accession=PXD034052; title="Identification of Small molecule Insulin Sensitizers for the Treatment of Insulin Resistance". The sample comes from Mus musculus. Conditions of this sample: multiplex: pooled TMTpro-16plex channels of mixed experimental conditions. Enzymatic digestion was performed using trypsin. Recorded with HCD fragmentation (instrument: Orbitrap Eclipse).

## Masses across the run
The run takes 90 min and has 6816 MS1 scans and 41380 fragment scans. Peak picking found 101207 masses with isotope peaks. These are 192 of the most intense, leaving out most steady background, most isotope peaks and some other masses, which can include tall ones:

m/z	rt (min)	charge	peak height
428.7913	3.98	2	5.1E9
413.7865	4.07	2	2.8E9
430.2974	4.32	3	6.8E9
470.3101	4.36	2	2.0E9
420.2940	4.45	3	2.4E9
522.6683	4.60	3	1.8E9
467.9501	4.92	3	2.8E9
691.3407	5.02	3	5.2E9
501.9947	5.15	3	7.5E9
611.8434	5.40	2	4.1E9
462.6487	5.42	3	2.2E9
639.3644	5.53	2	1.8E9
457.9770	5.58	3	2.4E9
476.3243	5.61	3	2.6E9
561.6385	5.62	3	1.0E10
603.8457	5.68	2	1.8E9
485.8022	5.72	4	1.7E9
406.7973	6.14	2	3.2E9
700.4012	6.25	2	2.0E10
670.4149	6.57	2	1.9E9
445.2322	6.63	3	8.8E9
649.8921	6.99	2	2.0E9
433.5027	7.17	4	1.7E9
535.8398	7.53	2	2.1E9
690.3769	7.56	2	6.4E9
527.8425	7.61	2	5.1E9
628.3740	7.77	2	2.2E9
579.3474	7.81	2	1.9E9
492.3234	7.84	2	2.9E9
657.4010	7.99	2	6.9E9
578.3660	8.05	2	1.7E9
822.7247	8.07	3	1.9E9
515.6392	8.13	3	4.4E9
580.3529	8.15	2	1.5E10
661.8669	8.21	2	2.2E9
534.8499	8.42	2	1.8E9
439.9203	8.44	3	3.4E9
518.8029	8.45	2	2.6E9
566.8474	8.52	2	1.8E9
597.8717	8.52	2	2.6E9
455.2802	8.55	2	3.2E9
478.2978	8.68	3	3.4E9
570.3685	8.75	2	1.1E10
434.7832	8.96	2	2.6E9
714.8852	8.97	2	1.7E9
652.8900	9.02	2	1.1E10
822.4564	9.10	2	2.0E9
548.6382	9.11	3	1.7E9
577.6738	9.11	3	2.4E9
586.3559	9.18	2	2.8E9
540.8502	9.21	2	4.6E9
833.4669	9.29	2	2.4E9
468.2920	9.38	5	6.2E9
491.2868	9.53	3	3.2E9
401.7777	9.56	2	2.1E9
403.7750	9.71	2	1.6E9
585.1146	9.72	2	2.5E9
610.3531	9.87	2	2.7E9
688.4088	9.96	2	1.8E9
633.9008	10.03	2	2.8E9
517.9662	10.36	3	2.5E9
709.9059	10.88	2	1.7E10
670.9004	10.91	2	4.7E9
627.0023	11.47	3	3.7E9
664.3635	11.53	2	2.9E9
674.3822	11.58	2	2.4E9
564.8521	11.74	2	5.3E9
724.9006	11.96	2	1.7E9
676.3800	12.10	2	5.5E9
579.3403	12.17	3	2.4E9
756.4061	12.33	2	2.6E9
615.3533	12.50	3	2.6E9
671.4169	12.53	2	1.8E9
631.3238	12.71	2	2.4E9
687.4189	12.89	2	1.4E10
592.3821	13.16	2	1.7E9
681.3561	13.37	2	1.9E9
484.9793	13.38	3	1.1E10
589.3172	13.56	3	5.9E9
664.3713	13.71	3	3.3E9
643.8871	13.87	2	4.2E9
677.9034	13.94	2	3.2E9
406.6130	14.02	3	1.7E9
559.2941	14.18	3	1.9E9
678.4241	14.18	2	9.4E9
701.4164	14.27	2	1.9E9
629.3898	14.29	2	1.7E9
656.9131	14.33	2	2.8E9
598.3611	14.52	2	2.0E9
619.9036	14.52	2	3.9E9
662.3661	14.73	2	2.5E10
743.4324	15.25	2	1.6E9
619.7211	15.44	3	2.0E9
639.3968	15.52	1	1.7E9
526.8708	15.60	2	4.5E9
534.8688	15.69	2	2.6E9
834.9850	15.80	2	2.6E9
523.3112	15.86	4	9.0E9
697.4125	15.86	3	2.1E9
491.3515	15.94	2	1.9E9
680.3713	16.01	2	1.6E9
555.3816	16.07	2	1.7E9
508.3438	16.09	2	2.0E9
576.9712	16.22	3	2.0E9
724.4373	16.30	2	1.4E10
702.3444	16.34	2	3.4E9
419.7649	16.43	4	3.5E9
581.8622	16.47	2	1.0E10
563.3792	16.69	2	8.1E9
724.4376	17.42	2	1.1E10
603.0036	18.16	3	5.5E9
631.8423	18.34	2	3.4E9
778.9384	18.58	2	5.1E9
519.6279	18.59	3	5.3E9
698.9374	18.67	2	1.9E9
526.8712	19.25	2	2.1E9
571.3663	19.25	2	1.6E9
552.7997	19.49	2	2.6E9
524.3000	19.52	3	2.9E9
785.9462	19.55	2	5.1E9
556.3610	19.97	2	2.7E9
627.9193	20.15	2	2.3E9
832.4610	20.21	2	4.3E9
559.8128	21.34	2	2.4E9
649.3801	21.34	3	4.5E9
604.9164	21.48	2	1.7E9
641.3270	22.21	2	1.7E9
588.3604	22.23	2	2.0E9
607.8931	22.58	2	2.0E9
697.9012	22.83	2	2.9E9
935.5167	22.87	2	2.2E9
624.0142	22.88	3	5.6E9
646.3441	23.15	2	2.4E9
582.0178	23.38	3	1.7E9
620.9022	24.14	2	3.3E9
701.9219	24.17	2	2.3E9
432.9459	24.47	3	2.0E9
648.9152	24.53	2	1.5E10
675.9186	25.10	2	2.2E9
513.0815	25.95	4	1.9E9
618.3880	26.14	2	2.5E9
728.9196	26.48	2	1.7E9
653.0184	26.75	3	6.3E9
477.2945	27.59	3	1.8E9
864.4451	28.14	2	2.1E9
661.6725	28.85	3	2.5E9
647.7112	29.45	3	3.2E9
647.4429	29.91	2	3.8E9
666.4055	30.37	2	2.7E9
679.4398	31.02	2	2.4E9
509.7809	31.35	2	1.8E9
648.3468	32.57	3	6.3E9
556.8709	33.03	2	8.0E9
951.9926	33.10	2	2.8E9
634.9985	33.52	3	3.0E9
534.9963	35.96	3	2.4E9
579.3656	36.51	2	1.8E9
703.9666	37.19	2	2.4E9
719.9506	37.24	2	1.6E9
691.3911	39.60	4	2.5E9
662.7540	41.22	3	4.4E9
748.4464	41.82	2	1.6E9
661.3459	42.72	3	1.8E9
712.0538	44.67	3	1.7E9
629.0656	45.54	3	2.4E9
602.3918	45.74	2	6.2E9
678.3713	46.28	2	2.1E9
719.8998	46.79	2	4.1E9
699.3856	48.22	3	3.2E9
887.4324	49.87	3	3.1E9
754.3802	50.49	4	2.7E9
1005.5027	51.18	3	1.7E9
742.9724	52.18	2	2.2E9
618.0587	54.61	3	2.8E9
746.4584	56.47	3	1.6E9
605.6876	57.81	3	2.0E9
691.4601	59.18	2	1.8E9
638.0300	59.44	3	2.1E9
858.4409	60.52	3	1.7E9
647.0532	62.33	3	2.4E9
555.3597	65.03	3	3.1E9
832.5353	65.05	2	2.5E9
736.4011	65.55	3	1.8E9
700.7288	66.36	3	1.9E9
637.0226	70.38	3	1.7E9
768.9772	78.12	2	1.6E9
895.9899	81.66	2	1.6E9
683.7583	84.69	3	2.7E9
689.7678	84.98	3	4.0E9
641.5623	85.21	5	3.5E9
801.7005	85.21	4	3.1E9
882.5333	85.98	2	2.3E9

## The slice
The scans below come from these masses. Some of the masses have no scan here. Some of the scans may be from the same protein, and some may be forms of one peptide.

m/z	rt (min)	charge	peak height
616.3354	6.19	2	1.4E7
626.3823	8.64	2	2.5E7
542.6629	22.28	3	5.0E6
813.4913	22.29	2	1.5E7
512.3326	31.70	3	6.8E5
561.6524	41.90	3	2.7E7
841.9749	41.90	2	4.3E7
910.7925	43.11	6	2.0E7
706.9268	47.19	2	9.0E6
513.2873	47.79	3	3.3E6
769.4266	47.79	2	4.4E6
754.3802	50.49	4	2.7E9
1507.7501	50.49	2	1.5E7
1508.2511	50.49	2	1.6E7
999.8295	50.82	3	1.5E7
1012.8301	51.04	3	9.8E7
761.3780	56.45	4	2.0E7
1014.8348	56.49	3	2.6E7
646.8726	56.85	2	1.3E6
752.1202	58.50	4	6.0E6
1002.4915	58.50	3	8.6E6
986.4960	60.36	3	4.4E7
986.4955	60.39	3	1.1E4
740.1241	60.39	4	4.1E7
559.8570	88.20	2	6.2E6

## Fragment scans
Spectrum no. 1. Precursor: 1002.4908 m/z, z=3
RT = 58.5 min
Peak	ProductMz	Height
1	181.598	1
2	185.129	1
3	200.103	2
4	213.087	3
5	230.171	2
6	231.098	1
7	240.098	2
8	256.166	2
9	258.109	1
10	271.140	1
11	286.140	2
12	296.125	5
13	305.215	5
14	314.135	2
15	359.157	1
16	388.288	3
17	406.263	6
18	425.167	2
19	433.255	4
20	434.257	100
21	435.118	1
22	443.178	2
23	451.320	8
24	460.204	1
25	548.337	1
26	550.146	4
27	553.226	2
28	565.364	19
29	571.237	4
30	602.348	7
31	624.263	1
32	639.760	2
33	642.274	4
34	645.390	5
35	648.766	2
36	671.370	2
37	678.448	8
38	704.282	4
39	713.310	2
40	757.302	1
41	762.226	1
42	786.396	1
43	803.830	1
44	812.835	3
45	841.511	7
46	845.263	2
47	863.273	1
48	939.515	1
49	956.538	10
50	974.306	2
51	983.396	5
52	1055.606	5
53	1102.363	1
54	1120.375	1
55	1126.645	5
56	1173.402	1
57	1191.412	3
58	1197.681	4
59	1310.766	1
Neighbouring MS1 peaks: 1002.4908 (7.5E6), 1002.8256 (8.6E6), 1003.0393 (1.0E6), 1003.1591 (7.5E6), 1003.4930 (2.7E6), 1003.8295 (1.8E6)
Best match: (+304.21)-EPAC(+47.98)DDPDTEQAALAAVDYINK(+304.21), 0.85
Peak annotations:
* 451.320 = y1+
* 565.364 = y2+
* 678.448 = y3+
* 841.511 = y4+
* 956.538 = y5+
* 1055.606 = y6+
* 1126.645 = y7+
* 1197.681 = y8+
* 1310.766 = y9+
* 434.257 = b1+
* 602.348 = b3+
* 983.396 = b6+
* 548.337 = y2-NH3+
* 939.515 = y5-NH3+
* 406.263 = a1+
* 185.129 = int AL
* 200.103 = int QA
* 213.087 = int DP
* 231.098 = int TE
* 240.098 = int EQ-H2O
* 256.166 = int AAL
* 258.109 = int EQ
* 271.140 = int QAA
* 286.140 = int AVD
* 296.125 = int PDT-H2O
* 314.135 = int PDT
* 359.157 = int TEQ
* 435.118 = int PAC(+47.98)D
* 443.178 = int PDTE
* 550.146 = int PAC(+47.98)DD
* 571.237 = int PDTEQ
* 642.274 = int PDTEQA
* 305.215 = tag ion

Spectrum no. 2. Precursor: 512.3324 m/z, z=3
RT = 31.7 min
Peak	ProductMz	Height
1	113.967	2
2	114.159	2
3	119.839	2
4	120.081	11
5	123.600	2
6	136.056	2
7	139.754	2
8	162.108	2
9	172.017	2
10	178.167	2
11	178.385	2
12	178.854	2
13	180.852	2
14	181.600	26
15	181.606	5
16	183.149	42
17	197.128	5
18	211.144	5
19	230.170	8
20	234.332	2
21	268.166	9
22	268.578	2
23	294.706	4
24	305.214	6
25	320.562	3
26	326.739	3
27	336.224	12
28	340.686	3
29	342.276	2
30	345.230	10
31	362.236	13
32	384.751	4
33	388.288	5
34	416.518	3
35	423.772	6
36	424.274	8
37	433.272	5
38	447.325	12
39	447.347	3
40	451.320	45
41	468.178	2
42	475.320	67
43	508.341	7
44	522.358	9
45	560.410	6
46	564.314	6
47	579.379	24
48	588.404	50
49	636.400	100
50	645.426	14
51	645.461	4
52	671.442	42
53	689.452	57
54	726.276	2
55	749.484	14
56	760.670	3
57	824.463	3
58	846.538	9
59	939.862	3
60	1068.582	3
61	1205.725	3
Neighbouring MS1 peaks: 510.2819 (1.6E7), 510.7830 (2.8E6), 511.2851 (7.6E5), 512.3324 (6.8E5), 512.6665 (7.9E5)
Best match: (+304.21)-GIITPIGGAK(+304.21), 0.99
Peak annotations:
* 451.320 = y1+
* 522.358 = y2+
* 579.379 = y3+
* 636.400 = y4+
* 749.484 = y5+
* 846.538 = y6+
* 423.772 = y6++
* 362.236 = b1+
* 475.320 = b2+
* 588.404 = b3+
* 689.452 = b4+
* 671.442 = b4-H2O+
* 447.325 = a2+
* 560.410 = a3+
* 183.149 = int PI-CO
* 211.144 = int PI
* 268.166 = int PIG
* 305.214 = tag ion

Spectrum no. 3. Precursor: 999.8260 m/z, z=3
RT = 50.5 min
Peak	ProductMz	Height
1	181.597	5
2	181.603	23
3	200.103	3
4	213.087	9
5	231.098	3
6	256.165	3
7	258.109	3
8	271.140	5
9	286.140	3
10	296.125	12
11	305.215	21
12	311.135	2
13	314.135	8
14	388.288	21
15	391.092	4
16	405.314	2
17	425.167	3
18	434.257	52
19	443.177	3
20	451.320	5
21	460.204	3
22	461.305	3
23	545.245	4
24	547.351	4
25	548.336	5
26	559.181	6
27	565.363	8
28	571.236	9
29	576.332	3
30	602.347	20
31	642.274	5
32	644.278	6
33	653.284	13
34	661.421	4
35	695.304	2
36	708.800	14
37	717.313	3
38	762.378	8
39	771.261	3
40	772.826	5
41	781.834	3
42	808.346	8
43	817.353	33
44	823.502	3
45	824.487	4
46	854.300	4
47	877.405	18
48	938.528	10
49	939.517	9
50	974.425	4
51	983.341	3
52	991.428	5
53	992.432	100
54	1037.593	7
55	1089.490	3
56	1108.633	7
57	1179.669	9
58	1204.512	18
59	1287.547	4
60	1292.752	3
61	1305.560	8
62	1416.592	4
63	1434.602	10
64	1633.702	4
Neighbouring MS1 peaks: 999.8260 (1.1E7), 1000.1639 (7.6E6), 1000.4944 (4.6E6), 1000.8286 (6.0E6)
Best match: (+304.21)-EPAC(+57.02)DDPDTEQAALAAVDYIN(-17.03)K(+304.21), 0.30
Peak annotations:
* 451.320 = y1+
* 548.336 = y2+
* 661.421 = y3+
* 824.487 = y4+
* 939.517 = y5+
* 434.257 = b1+
* 602.347 = b3+
* 762.378 = b4+
* 877.405 = b5+
* 992.432 = b6+
* 1089.490 = b7+
* 1204.512 = b8+
* 1305.560 = b9+
* 1434.602 = b10+
* 1633.702 = b12+
* 974.425 = b6-H2O+
* 1287.547 = b9-H2O+
* 1416.592 = b10-H2O+
* 200.103 = int QA
* 213.087 = int DP
* 231.098 = int TE
* 256.165 = int AAL
* 258.109 = int EQ
* 271.140 = int QAA
* 286.140 = int AVD
* 296.125 = int PDT-H2O
* 314.135 = int PDT
* 391.092 = int C(+57.02)DD
* 443.177 = int PDTE
* 559.181 = int PAC(+57.02)DD
* 571.236 = int PDTEQ
* 642.274 = int PDTEQA
* 305.215 = tag ion

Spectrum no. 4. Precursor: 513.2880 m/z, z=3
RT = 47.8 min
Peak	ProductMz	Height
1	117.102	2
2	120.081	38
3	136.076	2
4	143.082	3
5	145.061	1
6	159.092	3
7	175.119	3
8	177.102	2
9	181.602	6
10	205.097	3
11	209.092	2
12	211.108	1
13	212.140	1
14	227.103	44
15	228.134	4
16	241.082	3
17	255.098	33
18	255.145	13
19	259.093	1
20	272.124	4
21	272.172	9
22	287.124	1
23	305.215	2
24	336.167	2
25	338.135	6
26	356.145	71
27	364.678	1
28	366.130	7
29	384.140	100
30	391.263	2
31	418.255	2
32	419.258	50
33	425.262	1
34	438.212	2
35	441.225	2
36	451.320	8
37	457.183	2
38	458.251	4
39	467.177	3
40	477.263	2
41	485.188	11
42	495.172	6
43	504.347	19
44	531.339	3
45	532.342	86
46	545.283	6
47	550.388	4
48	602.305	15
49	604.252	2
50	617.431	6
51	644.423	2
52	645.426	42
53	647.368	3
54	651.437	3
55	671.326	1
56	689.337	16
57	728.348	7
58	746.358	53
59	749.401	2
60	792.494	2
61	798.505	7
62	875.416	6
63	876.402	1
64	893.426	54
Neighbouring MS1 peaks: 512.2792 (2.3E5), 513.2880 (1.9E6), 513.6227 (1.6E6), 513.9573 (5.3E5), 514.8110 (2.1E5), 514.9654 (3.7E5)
Best match: (+304.21)-NLLFGSGSWPR, 0.99
Peak annotations:
* 175.119 = y1+
* 272.172 = y2+
* 458.251 = y3+
* 545.283 = y4+
* 602.305 = y5+
* 689.337 = y6+
* 746.358 = y7+
* 893.426 = y8+
* 419.258 = b1+
* 532.342 = b2+
* 645.426 = b3+
* 792.494 = b4+
* 255.145 = y2-NH3+
* 441.225 = y3-NH3+
* 671.326 = y6-H2O+
* 336.167 = y6-H2O++
* 728.348 = y7-H2O+
* 364.678 = y7-H2O++
* 875.416 = y8-H2O+
* 876.402 = y8-NH3+
* 438.212 = y8-H2O++
* 391.263 = a1+
* 504.347 = a2+
* 617.431 = a3+
* 145.061 = int GS
* 177.102 = int FG-CO
* 205.097 = int FG
* 120.081 = imm F
* 159.092 = imm W
* 305.215 = tag ion

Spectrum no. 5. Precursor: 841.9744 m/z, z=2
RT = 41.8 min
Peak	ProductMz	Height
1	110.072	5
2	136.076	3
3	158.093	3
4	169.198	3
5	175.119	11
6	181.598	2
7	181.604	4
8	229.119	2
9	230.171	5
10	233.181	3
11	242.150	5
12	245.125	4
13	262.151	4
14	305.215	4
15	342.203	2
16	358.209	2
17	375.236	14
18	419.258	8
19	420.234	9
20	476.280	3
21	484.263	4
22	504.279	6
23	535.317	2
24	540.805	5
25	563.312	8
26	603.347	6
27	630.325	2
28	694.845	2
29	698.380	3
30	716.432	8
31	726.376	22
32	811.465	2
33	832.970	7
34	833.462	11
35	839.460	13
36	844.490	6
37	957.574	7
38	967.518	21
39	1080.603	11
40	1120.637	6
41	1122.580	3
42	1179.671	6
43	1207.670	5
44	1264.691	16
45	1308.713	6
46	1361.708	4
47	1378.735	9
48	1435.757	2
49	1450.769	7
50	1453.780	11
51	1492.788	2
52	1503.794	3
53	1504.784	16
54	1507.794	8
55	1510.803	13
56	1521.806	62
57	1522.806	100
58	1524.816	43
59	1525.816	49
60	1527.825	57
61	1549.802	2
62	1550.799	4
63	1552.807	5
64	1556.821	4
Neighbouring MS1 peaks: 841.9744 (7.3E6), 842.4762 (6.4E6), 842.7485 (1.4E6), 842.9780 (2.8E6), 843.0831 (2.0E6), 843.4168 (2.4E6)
Best match: (+304.21)-NGSYLQLVEISR, 0.99
Peak annotations:
* 175.119 = y1+
* 262.151 = y2+
* 375.236 = y3+
* 504.279 = y4+
* 603.347 = y5+
* 716.432 = y6+
* 844.490 = y7+
* 957.574 = y8+
* 1120.637 = y9+
* 1207.670 = y10+
* 1264.691 = y11+
* 419.258 = b1+
* 476.280 = b2+
* 563.312 = b3+
* 726.376 = b4+
* 839.460 = b5+
* 967.518 = b6+
* 1080.603 = b7+
* 1179.671 = b8+
* 1308.713 = b9+
* 158.093 = y1-NH3+
* 245.125 = y2-NH3+
* 358.209 = y3-NH3+
* 535.317 = a3+
* 698.380 = a4+
* 811.465 = a5+
* 832.970 = parent-H2O++
* 833.462 = parent-NH3++
* 342.203 = int LVE
* 136.076 = imm Y
* 305.215 = tag ion

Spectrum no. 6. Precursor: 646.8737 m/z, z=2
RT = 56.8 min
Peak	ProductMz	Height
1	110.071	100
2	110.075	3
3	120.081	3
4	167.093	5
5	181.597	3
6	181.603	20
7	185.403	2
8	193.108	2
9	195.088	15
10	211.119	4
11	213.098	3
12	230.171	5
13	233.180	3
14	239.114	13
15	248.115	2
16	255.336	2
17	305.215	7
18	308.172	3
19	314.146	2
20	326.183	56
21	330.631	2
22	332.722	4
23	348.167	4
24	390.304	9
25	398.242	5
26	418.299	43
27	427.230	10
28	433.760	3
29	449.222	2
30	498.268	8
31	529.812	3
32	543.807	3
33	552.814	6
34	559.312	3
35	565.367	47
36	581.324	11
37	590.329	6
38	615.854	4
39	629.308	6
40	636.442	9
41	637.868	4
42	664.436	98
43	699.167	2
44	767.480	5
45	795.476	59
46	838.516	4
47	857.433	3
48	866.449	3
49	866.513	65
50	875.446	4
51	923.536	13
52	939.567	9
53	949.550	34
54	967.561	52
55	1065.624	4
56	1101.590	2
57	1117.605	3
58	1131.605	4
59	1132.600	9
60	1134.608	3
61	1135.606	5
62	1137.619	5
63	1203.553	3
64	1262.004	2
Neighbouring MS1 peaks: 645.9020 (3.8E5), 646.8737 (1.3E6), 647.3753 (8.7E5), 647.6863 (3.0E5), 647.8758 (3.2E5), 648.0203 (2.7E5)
Best match: (+304.21)-IFVMATHGL, 0.99
Peak annotations:
* 326.183 = y3+
* 427.230 = y4+
* 498.268 = y5+
* 629.308 = y6+
* 875.446 = y8+
* 418.299 = b1+
* 565.367 = b2+
* 664.436 = b3+
* 795.476 = b4+
* 866.513 = b5+
* 967.561 = b6+
* 552.814 = b7++
* 581.324 = b8++
* 308.172 = y3-H2O+
* 857.433 = y8-H2O+
* 949.550 = b6-H2O+
* 543.807 = b7-H2O++
* 390.304 = a1+
* 636.442 = a3+
* 767.480 = a4+
* 838.516 = a5+
* 939.567 = a6+
* 637.868 = parent-H2O++
* 167.093 = int HG-CO
* 195.088 = int HG
* 211.119 = int TH-CO
* 239.114 = int TH
* 449.222 = int FVMA
* 110.071 = imm H
* 120.081 = imm F
* 305.215 = tag ion

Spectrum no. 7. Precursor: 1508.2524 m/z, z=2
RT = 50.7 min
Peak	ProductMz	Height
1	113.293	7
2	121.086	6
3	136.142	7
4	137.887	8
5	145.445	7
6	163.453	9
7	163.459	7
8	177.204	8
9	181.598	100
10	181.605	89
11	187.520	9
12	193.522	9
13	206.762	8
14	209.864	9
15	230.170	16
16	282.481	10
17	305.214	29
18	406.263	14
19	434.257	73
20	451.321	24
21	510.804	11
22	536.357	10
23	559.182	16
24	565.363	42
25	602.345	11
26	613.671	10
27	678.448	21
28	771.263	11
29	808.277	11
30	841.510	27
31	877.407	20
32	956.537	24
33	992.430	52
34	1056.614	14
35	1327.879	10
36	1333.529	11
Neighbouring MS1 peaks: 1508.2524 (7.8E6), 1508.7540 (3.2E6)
Best match: (+304.21)-EPAC(+57.02)DDPDTEQAALAAVDYINK(+304.21) isolated at M+1, 0.90
Peak annotations:
* 451.321 = y1+
* 565.363 = y2+
* 678.448 = y3+
* 841.510 = y4+
* 956.537 = y5+
* 434.257 = b1+
* 602.345 = b3+
* 877.407 = b5+
* 992.430 = b6+
* 406.263 = a1+
* 559.182 = int PAC(+57.02)DD
* 305.214 = tag ion

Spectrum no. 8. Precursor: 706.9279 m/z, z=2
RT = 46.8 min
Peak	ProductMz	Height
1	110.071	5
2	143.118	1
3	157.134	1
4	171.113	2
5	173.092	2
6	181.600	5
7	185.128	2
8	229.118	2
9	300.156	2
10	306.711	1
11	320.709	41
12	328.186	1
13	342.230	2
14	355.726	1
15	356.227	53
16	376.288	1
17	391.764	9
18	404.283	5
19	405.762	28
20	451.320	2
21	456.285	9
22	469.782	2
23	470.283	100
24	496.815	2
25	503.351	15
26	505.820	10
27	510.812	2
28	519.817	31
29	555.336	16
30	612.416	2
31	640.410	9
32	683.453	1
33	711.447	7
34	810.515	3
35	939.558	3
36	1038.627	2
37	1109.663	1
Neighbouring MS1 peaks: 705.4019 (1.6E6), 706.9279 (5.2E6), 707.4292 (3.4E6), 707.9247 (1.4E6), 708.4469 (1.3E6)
Best match: (+304.21)-VVHAVEVALAT, 0.99
Peak annotations:
* 404.283 = b1+
* 503.351 = b2+
* 640.410 = b3+
* 711.447 = b4+
* 810.515 = b5+
* 405.762 = b5++
* 939.558 = b6+
* 470.283 = b6++
* 1038.627 = b7+
* 519.817 = b7++
* 1109.663 = b8+
* 555.336 = b8++
* 173.092 = y2-H2O+
* 456.285 = y5-H2O+
* 510.812 = b7-H2O++
* 376.288 = a1+
* 612.416 = a3+
* 683.453 = a4+
* 143.118 = int AV-CO
* 157.134 = int AL-CO
* 171.113 = int AV
* 185.128 = int AL
* 229.118 = int VE
* 300.156 = int AVE
* 328.186 = int VEV
* 110.071 = imm H

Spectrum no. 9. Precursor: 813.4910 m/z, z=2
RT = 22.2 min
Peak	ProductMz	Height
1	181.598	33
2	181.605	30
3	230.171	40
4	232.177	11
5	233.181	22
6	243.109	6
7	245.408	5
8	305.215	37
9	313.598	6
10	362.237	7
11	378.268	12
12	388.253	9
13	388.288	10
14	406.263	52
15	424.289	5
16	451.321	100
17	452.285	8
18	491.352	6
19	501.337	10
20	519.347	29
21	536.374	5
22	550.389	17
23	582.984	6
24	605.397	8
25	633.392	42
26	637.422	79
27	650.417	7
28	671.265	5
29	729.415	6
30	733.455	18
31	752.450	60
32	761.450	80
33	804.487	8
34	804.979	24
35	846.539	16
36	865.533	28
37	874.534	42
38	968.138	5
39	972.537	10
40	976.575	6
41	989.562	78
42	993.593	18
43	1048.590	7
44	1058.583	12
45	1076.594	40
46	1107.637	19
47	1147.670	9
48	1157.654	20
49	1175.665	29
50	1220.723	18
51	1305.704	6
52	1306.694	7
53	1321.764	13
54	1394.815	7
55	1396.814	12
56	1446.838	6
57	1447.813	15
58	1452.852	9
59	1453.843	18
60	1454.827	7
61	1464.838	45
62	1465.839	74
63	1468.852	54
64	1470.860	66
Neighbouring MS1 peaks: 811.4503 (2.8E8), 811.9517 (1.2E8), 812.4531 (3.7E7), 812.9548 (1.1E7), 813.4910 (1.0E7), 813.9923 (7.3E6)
Best match: (+304.21)-TLNQIDSVK(+304.21), 0.99
Peak annotations:
* 451.321 = y1+
* 550.389 = y2+
* 637.422 = y3+
* 752.450 = y4+
* 865.533 = y5+
* 993.593 = y6+
* 1107.637 = y7+
* 1220.723 = y8+
* 406.263 = b1+
* 519.347 = b2+
* 633.392 = b3+
* 761.450 = b4+
* 874.534 = b5+
* 989.562 = b6+
* 1076.594 = b7+
* 1175.665 = b8+
* 976.575 = y6-NH3+
* 501.337 = b2-H2O+
* 972.537 = b6-NH3+
* 1058.583 = b7-H2O+
* 1157.654 = b8-H2O+
* 378.268 = a1+
* 491.352 = a2+
* 605.397 = a3+
* 733.455 = a4+
* 846.539 = a5+
* 1147.670 = a8+
* 804.487 = parent-H2O++
* 804.979 = parent-NH3++
* 243.109 = int NQ
* 305.215 = tag ion

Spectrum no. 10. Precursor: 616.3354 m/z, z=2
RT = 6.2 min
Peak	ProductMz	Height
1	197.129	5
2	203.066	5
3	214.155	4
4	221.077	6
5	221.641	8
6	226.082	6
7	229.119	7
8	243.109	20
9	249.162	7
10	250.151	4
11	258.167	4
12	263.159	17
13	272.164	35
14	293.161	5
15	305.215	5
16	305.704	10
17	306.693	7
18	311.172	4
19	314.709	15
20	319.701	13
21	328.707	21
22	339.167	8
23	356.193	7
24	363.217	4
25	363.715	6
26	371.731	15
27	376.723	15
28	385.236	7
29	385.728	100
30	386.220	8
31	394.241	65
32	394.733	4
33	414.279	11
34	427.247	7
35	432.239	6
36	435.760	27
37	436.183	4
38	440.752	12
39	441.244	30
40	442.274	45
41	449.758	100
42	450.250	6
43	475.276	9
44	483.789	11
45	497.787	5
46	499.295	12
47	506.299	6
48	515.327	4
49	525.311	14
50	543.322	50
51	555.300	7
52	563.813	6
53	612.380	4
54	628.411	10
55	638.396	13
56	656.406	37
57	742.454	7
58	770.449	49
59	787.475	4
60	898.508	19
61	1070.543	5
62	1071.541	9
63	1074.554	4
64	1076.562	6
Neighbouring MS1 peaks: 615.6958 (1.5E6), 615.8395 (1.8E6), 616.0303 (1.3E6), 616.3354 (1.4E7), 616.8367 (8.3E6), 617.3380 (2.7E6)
Best match: (+304.21)-HTLNQIDS, 0.99
Peak annotations:
* 221.077 = y2+
* 442.274 = b1+
* 543.322 = b2+
* 656.406 = b3+
* 770.449 = b4+
* 385.728 = b4++
* 898.508 = b5+
* 449.758 = b5++
* 506.299 = b6++
* 563.813 = b7++
* 203.066 = y2-H2O+
* 525.311 = b2-H2O+
* 638.396 = b3-H2O+
* 376.723 = b4-H2O++
* 440.752 = b5-H2O++
* 441.244 = b5-NH3++
* 497.787 = b6-NH3++
* 555.300 = b7-NH3++
* 414.279 = a1+
* 515.327 = a2+
* 628.411 = a3+
* 742.454 = a4+
* 229.119 = int ID
* 243.109 = int NQ
* 356.193 = int LNQ
* 305.215 = tag ion

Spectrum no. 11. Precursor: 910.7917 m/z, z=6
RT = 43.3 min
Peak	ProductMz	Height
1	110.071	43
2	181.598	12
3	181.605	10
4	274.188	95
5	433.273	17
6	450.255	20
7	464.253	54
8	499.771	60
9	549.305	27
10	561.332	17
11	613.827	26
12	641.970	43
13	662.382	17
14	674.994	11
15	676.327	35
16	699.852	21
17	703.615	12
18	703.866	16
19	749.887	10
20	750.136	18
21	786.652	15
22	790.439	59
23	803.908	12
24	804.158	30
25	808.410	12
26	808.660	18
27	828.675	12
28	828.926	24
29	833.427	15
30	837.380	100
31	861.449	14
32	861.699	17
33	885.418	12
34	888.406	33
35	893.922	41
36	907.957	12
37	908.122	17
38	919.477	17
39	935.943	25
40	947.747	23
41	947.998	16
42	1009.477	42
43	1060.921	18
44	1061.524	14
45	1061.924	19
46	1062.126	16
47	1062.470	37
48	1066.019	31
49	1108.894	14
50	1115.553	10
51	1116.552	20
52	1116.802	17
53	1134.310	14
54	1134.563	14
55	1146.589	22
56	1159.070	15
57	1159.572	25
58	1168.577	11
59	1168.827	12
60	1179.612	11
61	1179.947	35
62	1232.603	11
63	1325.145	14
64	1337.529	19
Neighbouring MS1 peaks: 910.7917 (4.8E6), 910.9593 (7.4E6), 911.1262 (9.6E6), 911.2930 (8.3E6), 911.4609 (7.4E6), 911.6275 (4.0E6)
Best match: (+304.21)-QQTQHAVEGDC(+57.02)DIHVLK(+304.21)QDGQFSVLFTK(+304.21)C(+57.02)DSSPDSAEDVR, 0.99
Peak annotations:
* 274.188 = y2+
* 676.327 = y6+
* 888.406 = y8+
* 1062.470 = y10+
* 1337.529 = y12+
* 885.418 = y13++
* 935.943 = y14++
* 1009.477 = y15++
* 1066.019 = y16++
* 1115.553 = y17++
* 1159.070 = y18++
* 1232.603 = y19++
* 1325.145 = y21++
* 1108.894 = y24+++
* 1146.589 = y25+++
* 1179.612 = y26+++
* 433.273 = b1+
* 561.332 = b2+
* 662.382 = b3+
* 790.439 = b4+
* 464.253 = b5++
* 499.771 = b6++
* 549.305 = b7++
* 613.827 = b8++
* 699.852 = b10++
* 837.380 = b12++
* 893.922 = b13++
* 641.970 = b14+++
* 674.994 = b15+++
* 907.957 = parent-NH3^6
* 110.071 = imm H
* 908.122 = parent-NH3^6 M+1
* 1159.572 = y18++ M+1
* 1179.947 = y26+++ M+1

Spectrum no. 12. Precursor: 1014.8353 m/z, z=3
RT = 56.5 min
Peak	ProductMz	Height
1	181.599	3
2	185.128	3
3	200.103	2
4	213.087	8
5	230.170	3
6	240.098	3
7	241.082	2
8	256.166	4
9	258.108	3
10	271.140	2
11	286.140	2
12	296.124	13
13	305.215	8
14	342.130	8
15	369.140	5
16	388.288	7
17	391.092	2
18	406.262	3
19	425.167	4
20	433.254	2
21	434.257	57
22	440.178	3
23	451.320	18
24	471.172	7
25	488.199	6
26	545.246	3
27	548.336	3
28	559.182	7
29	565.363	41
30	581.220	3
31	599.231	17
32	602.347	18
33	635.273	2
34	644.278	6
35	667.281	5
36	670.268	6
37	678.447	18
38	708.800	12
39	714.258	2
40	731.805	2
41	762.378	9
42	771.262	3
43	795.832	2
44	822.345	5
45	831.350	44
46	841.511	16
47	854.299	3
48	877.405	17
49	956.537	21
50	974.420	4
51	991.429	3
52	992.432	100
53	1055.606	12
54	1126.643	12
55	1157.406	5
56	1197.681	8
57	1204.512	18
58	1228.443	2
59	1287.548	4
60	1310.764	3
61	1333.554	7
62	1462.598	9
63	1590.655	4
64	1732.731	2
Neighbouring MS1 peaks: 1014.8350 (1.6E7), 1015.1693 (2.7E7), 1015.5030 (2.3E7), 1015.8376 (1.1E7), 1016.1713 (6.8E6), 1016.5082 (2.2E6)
Compared with scan 1, the neutral mass is about 37.03 Da heavier. Shared peaks include that scan's y2+, y3+, y4+, y5+, y6+, y7+, y8+ and y9+.
Best match: (+304.21)-EPAC(+57.02)DDPDT(+27.99)EQAALAAVDYINK(+304.21), 0.90
Peak annotations:
* 451.320 = y1+
* 565.363 = y2+
* 678.447 = y3+
* 841.511 = y4+
* 956.537 = y5+
* 1055.606 = y6+
* 1126.643 = y7+
* 1197.681 = y8+
* 1310.764 = y9+
* 434.257 = b1+
* 602.347 = b3+
* 762.378 = b4+
* 877.405 = b5+
* 992.432 = b6+
* 1204.512 = b8+
* 1333.554 = b9+
* 1462.598 = b10+
* 1590.655 = b11+
* 1732.731 = b13+
* 548.336 = y2-NH3+
* 974.420 = b6-H2O+
* 406.262 = a1+
* 185.128 = int AL
* 200.103 = int QA
* 213.087 = int DP
* 240.098 = int EQ-H2O
* 256.166 = int AAL
* 258.108 = int EQ
* 271.140 = int QAA
* 286.140 = int AVD
* 342.130 = int PDT(+27.99)
* 391.092 = int C(+57.02)DD
* 471.172 = int PDT(+27.99)E
* 559.182 = int PAC(+57.02)DD
* 599.231 = int PDT(+27.99)EQ
* 670.268 = int PDT(+27.99)EQA
* 305.215 = tag ion

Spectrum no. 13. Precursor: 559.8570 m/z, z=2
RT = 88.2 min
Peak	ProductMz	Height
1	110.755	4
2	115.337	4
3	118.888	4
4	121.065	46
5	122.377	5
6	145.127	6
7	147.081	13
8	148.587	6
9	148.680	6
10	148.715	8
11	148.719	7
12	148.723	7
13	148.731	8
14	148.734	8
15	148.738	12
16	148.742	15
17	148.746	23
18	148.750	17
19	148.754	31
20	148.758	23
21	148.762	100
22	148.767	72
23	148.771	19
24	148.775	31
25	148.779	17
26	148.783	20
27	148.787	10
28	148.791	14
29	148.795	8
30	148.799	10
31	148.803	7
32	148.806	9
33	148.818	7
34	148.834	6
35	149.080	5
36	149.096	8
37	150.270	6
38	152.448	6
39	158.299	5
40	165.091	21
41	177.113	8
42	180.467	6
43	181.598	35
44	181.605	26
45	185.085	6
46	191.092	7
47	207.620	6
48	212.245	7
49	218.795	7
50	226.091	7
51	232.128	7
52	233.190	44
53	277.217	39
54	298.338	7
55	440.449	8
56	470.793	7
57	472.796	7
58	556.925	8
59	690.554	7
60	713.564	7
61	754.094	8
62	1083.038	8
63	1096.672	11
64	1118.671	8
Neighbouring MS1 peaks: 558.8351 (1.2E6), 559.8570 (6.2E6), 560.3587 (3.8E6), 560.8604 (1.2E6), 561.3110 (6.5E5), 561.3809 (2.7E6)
Best match: none found

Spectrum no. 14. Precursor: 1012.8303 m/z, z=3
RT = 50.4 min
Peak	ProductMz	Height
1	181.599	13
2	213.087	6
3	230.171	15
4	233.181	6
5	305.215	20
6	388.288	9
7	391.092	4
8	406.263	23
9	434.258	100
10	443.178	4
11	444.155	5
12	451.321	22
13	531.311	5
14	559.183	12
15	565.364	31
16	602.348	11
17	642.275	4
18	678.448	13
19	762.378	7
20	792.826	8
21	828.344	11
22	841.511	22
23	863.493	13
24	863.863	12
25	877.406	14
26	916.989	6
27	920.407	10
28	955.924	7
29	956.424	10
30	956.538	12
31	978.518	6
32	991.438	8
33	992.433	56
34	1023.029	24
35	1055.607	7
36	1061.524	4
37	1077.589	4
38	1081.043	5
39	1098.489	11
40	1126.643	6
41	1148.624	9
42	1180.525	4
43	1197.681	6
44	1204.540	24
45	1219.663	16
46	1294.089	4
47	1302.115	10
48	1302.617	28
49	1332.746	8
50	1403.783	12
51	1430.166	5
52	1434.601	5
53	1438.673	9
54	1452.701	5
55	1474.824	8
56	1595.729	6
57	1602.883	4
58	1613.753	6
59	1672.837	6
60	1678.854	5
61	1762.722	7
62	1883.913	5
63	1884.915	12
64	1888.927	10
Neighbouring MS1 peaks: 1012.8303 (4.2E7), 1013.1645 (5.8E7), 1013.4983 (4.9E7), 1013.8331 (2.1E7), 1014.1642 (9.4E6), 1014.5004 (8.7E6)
Best match: no reliable match

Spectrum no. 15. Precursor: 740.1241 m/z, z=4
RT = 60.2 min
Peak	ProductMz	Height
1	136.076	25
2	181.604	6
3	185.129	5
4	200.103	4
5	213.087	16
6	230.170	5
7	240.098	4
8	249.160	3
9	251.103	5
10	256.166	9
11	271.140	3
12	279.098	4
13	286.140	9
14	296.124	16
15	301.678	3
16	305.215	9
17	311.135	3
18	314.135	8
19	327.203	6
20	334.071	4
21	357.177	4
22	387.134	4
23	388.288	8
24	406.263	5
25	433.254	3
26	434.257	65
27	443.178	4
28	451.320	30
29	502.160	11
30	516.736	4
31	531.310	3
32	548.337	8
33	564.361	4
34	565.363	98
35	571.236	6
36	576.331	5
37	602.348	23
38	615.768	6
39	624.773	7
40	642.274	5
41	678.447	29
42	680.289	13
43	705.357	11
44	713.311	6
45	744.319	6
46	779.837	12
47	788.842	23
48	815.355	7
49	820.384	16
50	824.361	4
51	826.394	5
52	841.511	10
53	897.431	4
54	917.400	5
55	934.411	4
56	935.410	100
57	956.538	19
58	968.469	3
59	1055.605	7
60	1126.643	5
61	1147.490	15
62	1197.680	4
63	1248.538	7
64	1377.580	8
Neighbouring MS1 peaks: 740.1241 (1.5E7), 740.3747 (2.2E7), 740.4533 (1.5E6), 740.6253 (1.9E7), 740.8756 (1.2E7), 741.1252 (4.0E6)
Compared with scan 1, this peptide measures about 47.98 Da lighter. The peaks in common include that scan's y1+, y2+, y3+, y4+, y5+, y6+, y7+ and y8+. Moved by the same mass: scan 1's b6+ to 935.410.
Best match: (+304.21)-EPACDDPDTEQAALAAVDYINK(+304.21), 0.99
Peak annotations:
* 451.320 = y1+
* 565.363 = y2+
* 678.447 = y3+
* 841.511 = y4+
* 956.538 = y5+
* 1055.605 = y6+
* 1126.643 = y7+
* 1197.680 = y8+
* 434.257 = b1+
* 531.310 = b2+
* 602.348 = b3+
* 705.357 = b4+
* 820.384 = b5+
* 935.410 = b6+
* 1147.490 = b8+
* 1248.538 = b9+
* 1377.580 = b10+
* 548.337 = y2-NH3+
* 917.400 = b6-H2O+
* 406.263 = a1+
* 185.129 = int AL
* 200.103 = int QA
* 213.087 = int DP
* 251.103 = int DY-CO
* 256.166 = int AAL
* 271.140 = int QAA
* 279.098 = int DY
* 286.140 = int AVD
* 296.124 = int PDT-H2O
* 314.135 = int PDT
* 327.203 = int AALA
* 334.071 = int CDD
* 357.177 = int AAVD
* 387.134 = int PACD
* 443.178 = int PDTE
* 502.160 = int PACDD
* 571.236 = int PDTEQ
* 642.274 = int PDTEQA
* 136.076 = imm Y
* 305.215 = tag ion

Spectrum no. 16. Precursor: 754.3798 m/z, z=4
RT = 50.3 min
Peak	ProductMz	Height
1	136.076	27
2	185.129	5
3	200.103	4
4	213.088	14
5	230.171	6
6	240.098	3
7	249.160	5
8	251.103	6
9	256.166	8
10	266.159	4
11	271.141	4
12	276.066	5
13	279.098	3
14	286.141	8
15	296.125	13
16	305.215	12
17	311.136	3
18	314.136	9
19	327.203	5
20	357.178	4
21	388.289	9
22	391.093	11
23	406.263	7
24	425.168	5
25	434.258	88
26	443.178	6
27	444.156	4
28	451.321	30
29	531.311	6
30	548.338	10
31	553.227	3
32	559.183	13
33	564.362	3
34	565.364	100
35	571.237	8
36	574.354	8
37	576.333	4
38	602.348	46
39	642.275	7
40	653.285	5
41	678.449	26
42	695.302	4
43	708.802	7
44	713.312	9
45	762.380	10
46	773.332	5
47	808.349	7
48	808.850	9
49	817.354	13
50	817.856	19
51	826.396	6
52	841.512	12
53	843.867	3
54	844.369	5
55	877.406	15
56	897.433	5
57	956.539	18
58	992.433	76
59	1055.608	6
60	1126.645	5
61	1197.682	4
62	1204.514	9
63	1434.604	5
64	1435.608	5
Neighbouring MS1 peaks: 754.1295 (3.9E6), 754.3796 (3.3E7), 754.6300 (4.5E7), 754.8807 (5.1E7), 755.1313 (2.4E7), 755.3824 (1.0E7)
Relative to scan 15, the neutral mass is about 57.02 Da heavier. Shared peaks include that scan's y1+, y2+, y3+, y4+, y5+, y6+, y7+ and y8+. Moved by the same mass: that scan's b4+ to 762.380, b5+ to 877.406, b6+ to 992.433, b8+ to 1204.514, b10+ to 1434.604.
Best match: (+304.21)-EPAC(+57.02)DDPDTEQAALAAVDYINK(+304.21), 0.99
Peak annotations:
* 451.321 = y1+
* 565.364 = y2+
* 678.449 = y3+
* 841.512 = y4+
* 956.539 = y5+
* 1055.608 = y6+
* 1126.645 = y7+
* 1197.682 = y8+
* 434.258 = b1+
* 531.311 = b2+
* 602.348 = b3+
* 762.380 = b4+
* 877.406 = b5+
* 992.433 = b6+
* 1204.514 = b8+
* 1434.604 = b10+
* 548.338 = y2-NH3+
* 406.263 = a1+
* 574.354 = a3+
* 185.129 = int AL
* 200.103 = int QA
* 213.088 = int DP
* 251.103 = int DY-CO
* 256.166 = int AAL
* 271.141 = int QAA
* 276.066 = int C(+57.02)D
* 279.098 = int DY
* 286.141 = int AVD
* 296.125 = int PDT-H2O
* 314.136 = int PDT
* 327.203 = int AALA
* 357.178 = int AAVD
* 391.093 = int C(+57.02)DD
* 443.178 = int PDTE
* 444.156 = int PAC(+57.02)D
* 559.183 = int PAC(+57.02)DD
* 571.237 = int PDTEQ
* 642.275 = int PDTEQA
* 136.076 = imm Y
* 305.215 = tag ion
* 1435.608 = b10+ M+1

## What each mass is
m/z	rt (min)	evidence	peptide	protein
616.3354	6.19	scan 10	(+304.21)-HTLNQIDS	AHSG of Bos taurus, a contaminant
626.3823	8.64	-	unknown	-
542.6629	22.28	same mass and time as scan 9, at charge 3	(+304.21)-TLNQIDSVK(+304.21)	AHSG of Bos taurus, a contaminant
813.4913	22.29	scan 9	(+304.21)-TLNQIDSVK(+304.21)	AHSG of Bos taurus, a contaminant
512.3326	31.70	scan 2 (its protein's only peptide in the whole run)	(+304.21)-GIITPIGGAK(+304.21)	Kif21b (rests on one peptide)
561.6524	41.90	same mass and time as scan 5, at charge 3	(+304.21)-NGSYLQLVEISR	AHSG of Bos taurus, a contaminant
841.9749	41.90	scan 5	(+304.21)-NGSYLQLVEISR	AHSG of Bos taurus, a contaminant
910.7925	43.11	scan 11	(+304.21)-QQTQHAVEGDC(+57.02)DIHVLK(+304.21)QDGQFSVLFTK(+304.21)C(+57.02)DSSPDSAEDVR	AHSG of Bos taurus, a contaminant
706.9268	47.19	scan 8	(+304.21)-VVHAVEVALAT	AHSG of Bos taurus, a contaminant
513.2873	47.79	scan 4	(+304.21)-NLLFGSGSWPR	Hexa
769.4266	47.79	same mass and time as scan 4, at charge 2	(+304.21)-NLLFGSGSWPR	Hexa
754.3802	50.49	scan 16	(+304.21)-EPAC(+57.02)DDPDTEQAALAAVDYINK(+304.21)	AHSG of Bos taurus, a contaminant
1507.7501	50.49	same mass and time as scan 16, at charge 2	(+304.21)-EPAC(+57.02)DDPDTEQAALAAVDYINK(+304.21)	AHSG of Bos taurus, a contaminant
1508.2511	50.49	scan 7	(+304.21)-EPAC(+57.02)DDPDTEQAALAAVDYINK(+304.21) isolated at M+1	AHSG of Bos taurus, a contaminant
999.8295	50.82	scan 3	(+304.21)-EPAC(+57.02)DDPDTEQAALAAVDYIN(-17.03)K(+304.21) (only a guess)	AHSG of Bos taurus, a contaminant, if the peptide is right
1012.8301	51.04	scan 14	unknown	-
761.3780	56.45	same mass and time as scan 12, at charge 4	(+304.21)-EPAC(+57.02)DDPDT(+27.99)EQAALAAVDYINK(+304.21)	AHSG of Bos taurus, a contaminant
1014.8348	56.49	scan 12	(+304.21)-EPAC(+57.02)DDPDT(+27.99)EQAALAAVDYINK(+304.21)	AHSG of Bos taurus, a contaminant
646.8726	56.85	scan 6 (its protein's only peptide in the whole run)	(+304.21)-IFVMATHGL	Prpsap2 (rests on one peptide)
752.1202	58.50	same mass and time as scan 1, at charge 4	(+304.21)-EPAC(+47.98)DDPDTEQAALAAVDYINK(+304.21)	AHSG of Bos taurus, a contaminant
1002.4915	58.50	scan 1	(+304.21)-EPAC(+47.98)DDPDTEQAALAAVDYINK(+304.21)	AHSG of Bos taurus, a contaminant
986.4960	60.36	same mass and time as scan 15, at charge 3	(+304.21)-EPACDDPDTEQAALAAVDYINK(+304.21)	AHSG of Bos taurus, a contaminant
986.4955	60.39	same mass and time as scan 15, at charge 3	(+304.21)-EPACDDPDTEQAALAAVDYINK(+304.21)	AHSG of Bos taurus, a contaminant
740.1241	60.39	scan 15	(+304.21)-EPACDDPDTEQAALAAVDYINK(+304.21)	AHSG of Bos taurus, a contaminant
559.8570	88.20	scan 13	unknown	-

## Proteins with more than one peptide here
- Scans 1, 5, 7, 8, 9, 10, 11, 12, 15 and 16: 6 peptides of Alpha-2-HS-glycoprotein (AHSG, P12763, Bos taurus), a common contaminant. These scans cover residues 29-50, 58-67, 104-143, 160-170 and 176-187 of its 359 residues. Scan 3 may belong here too.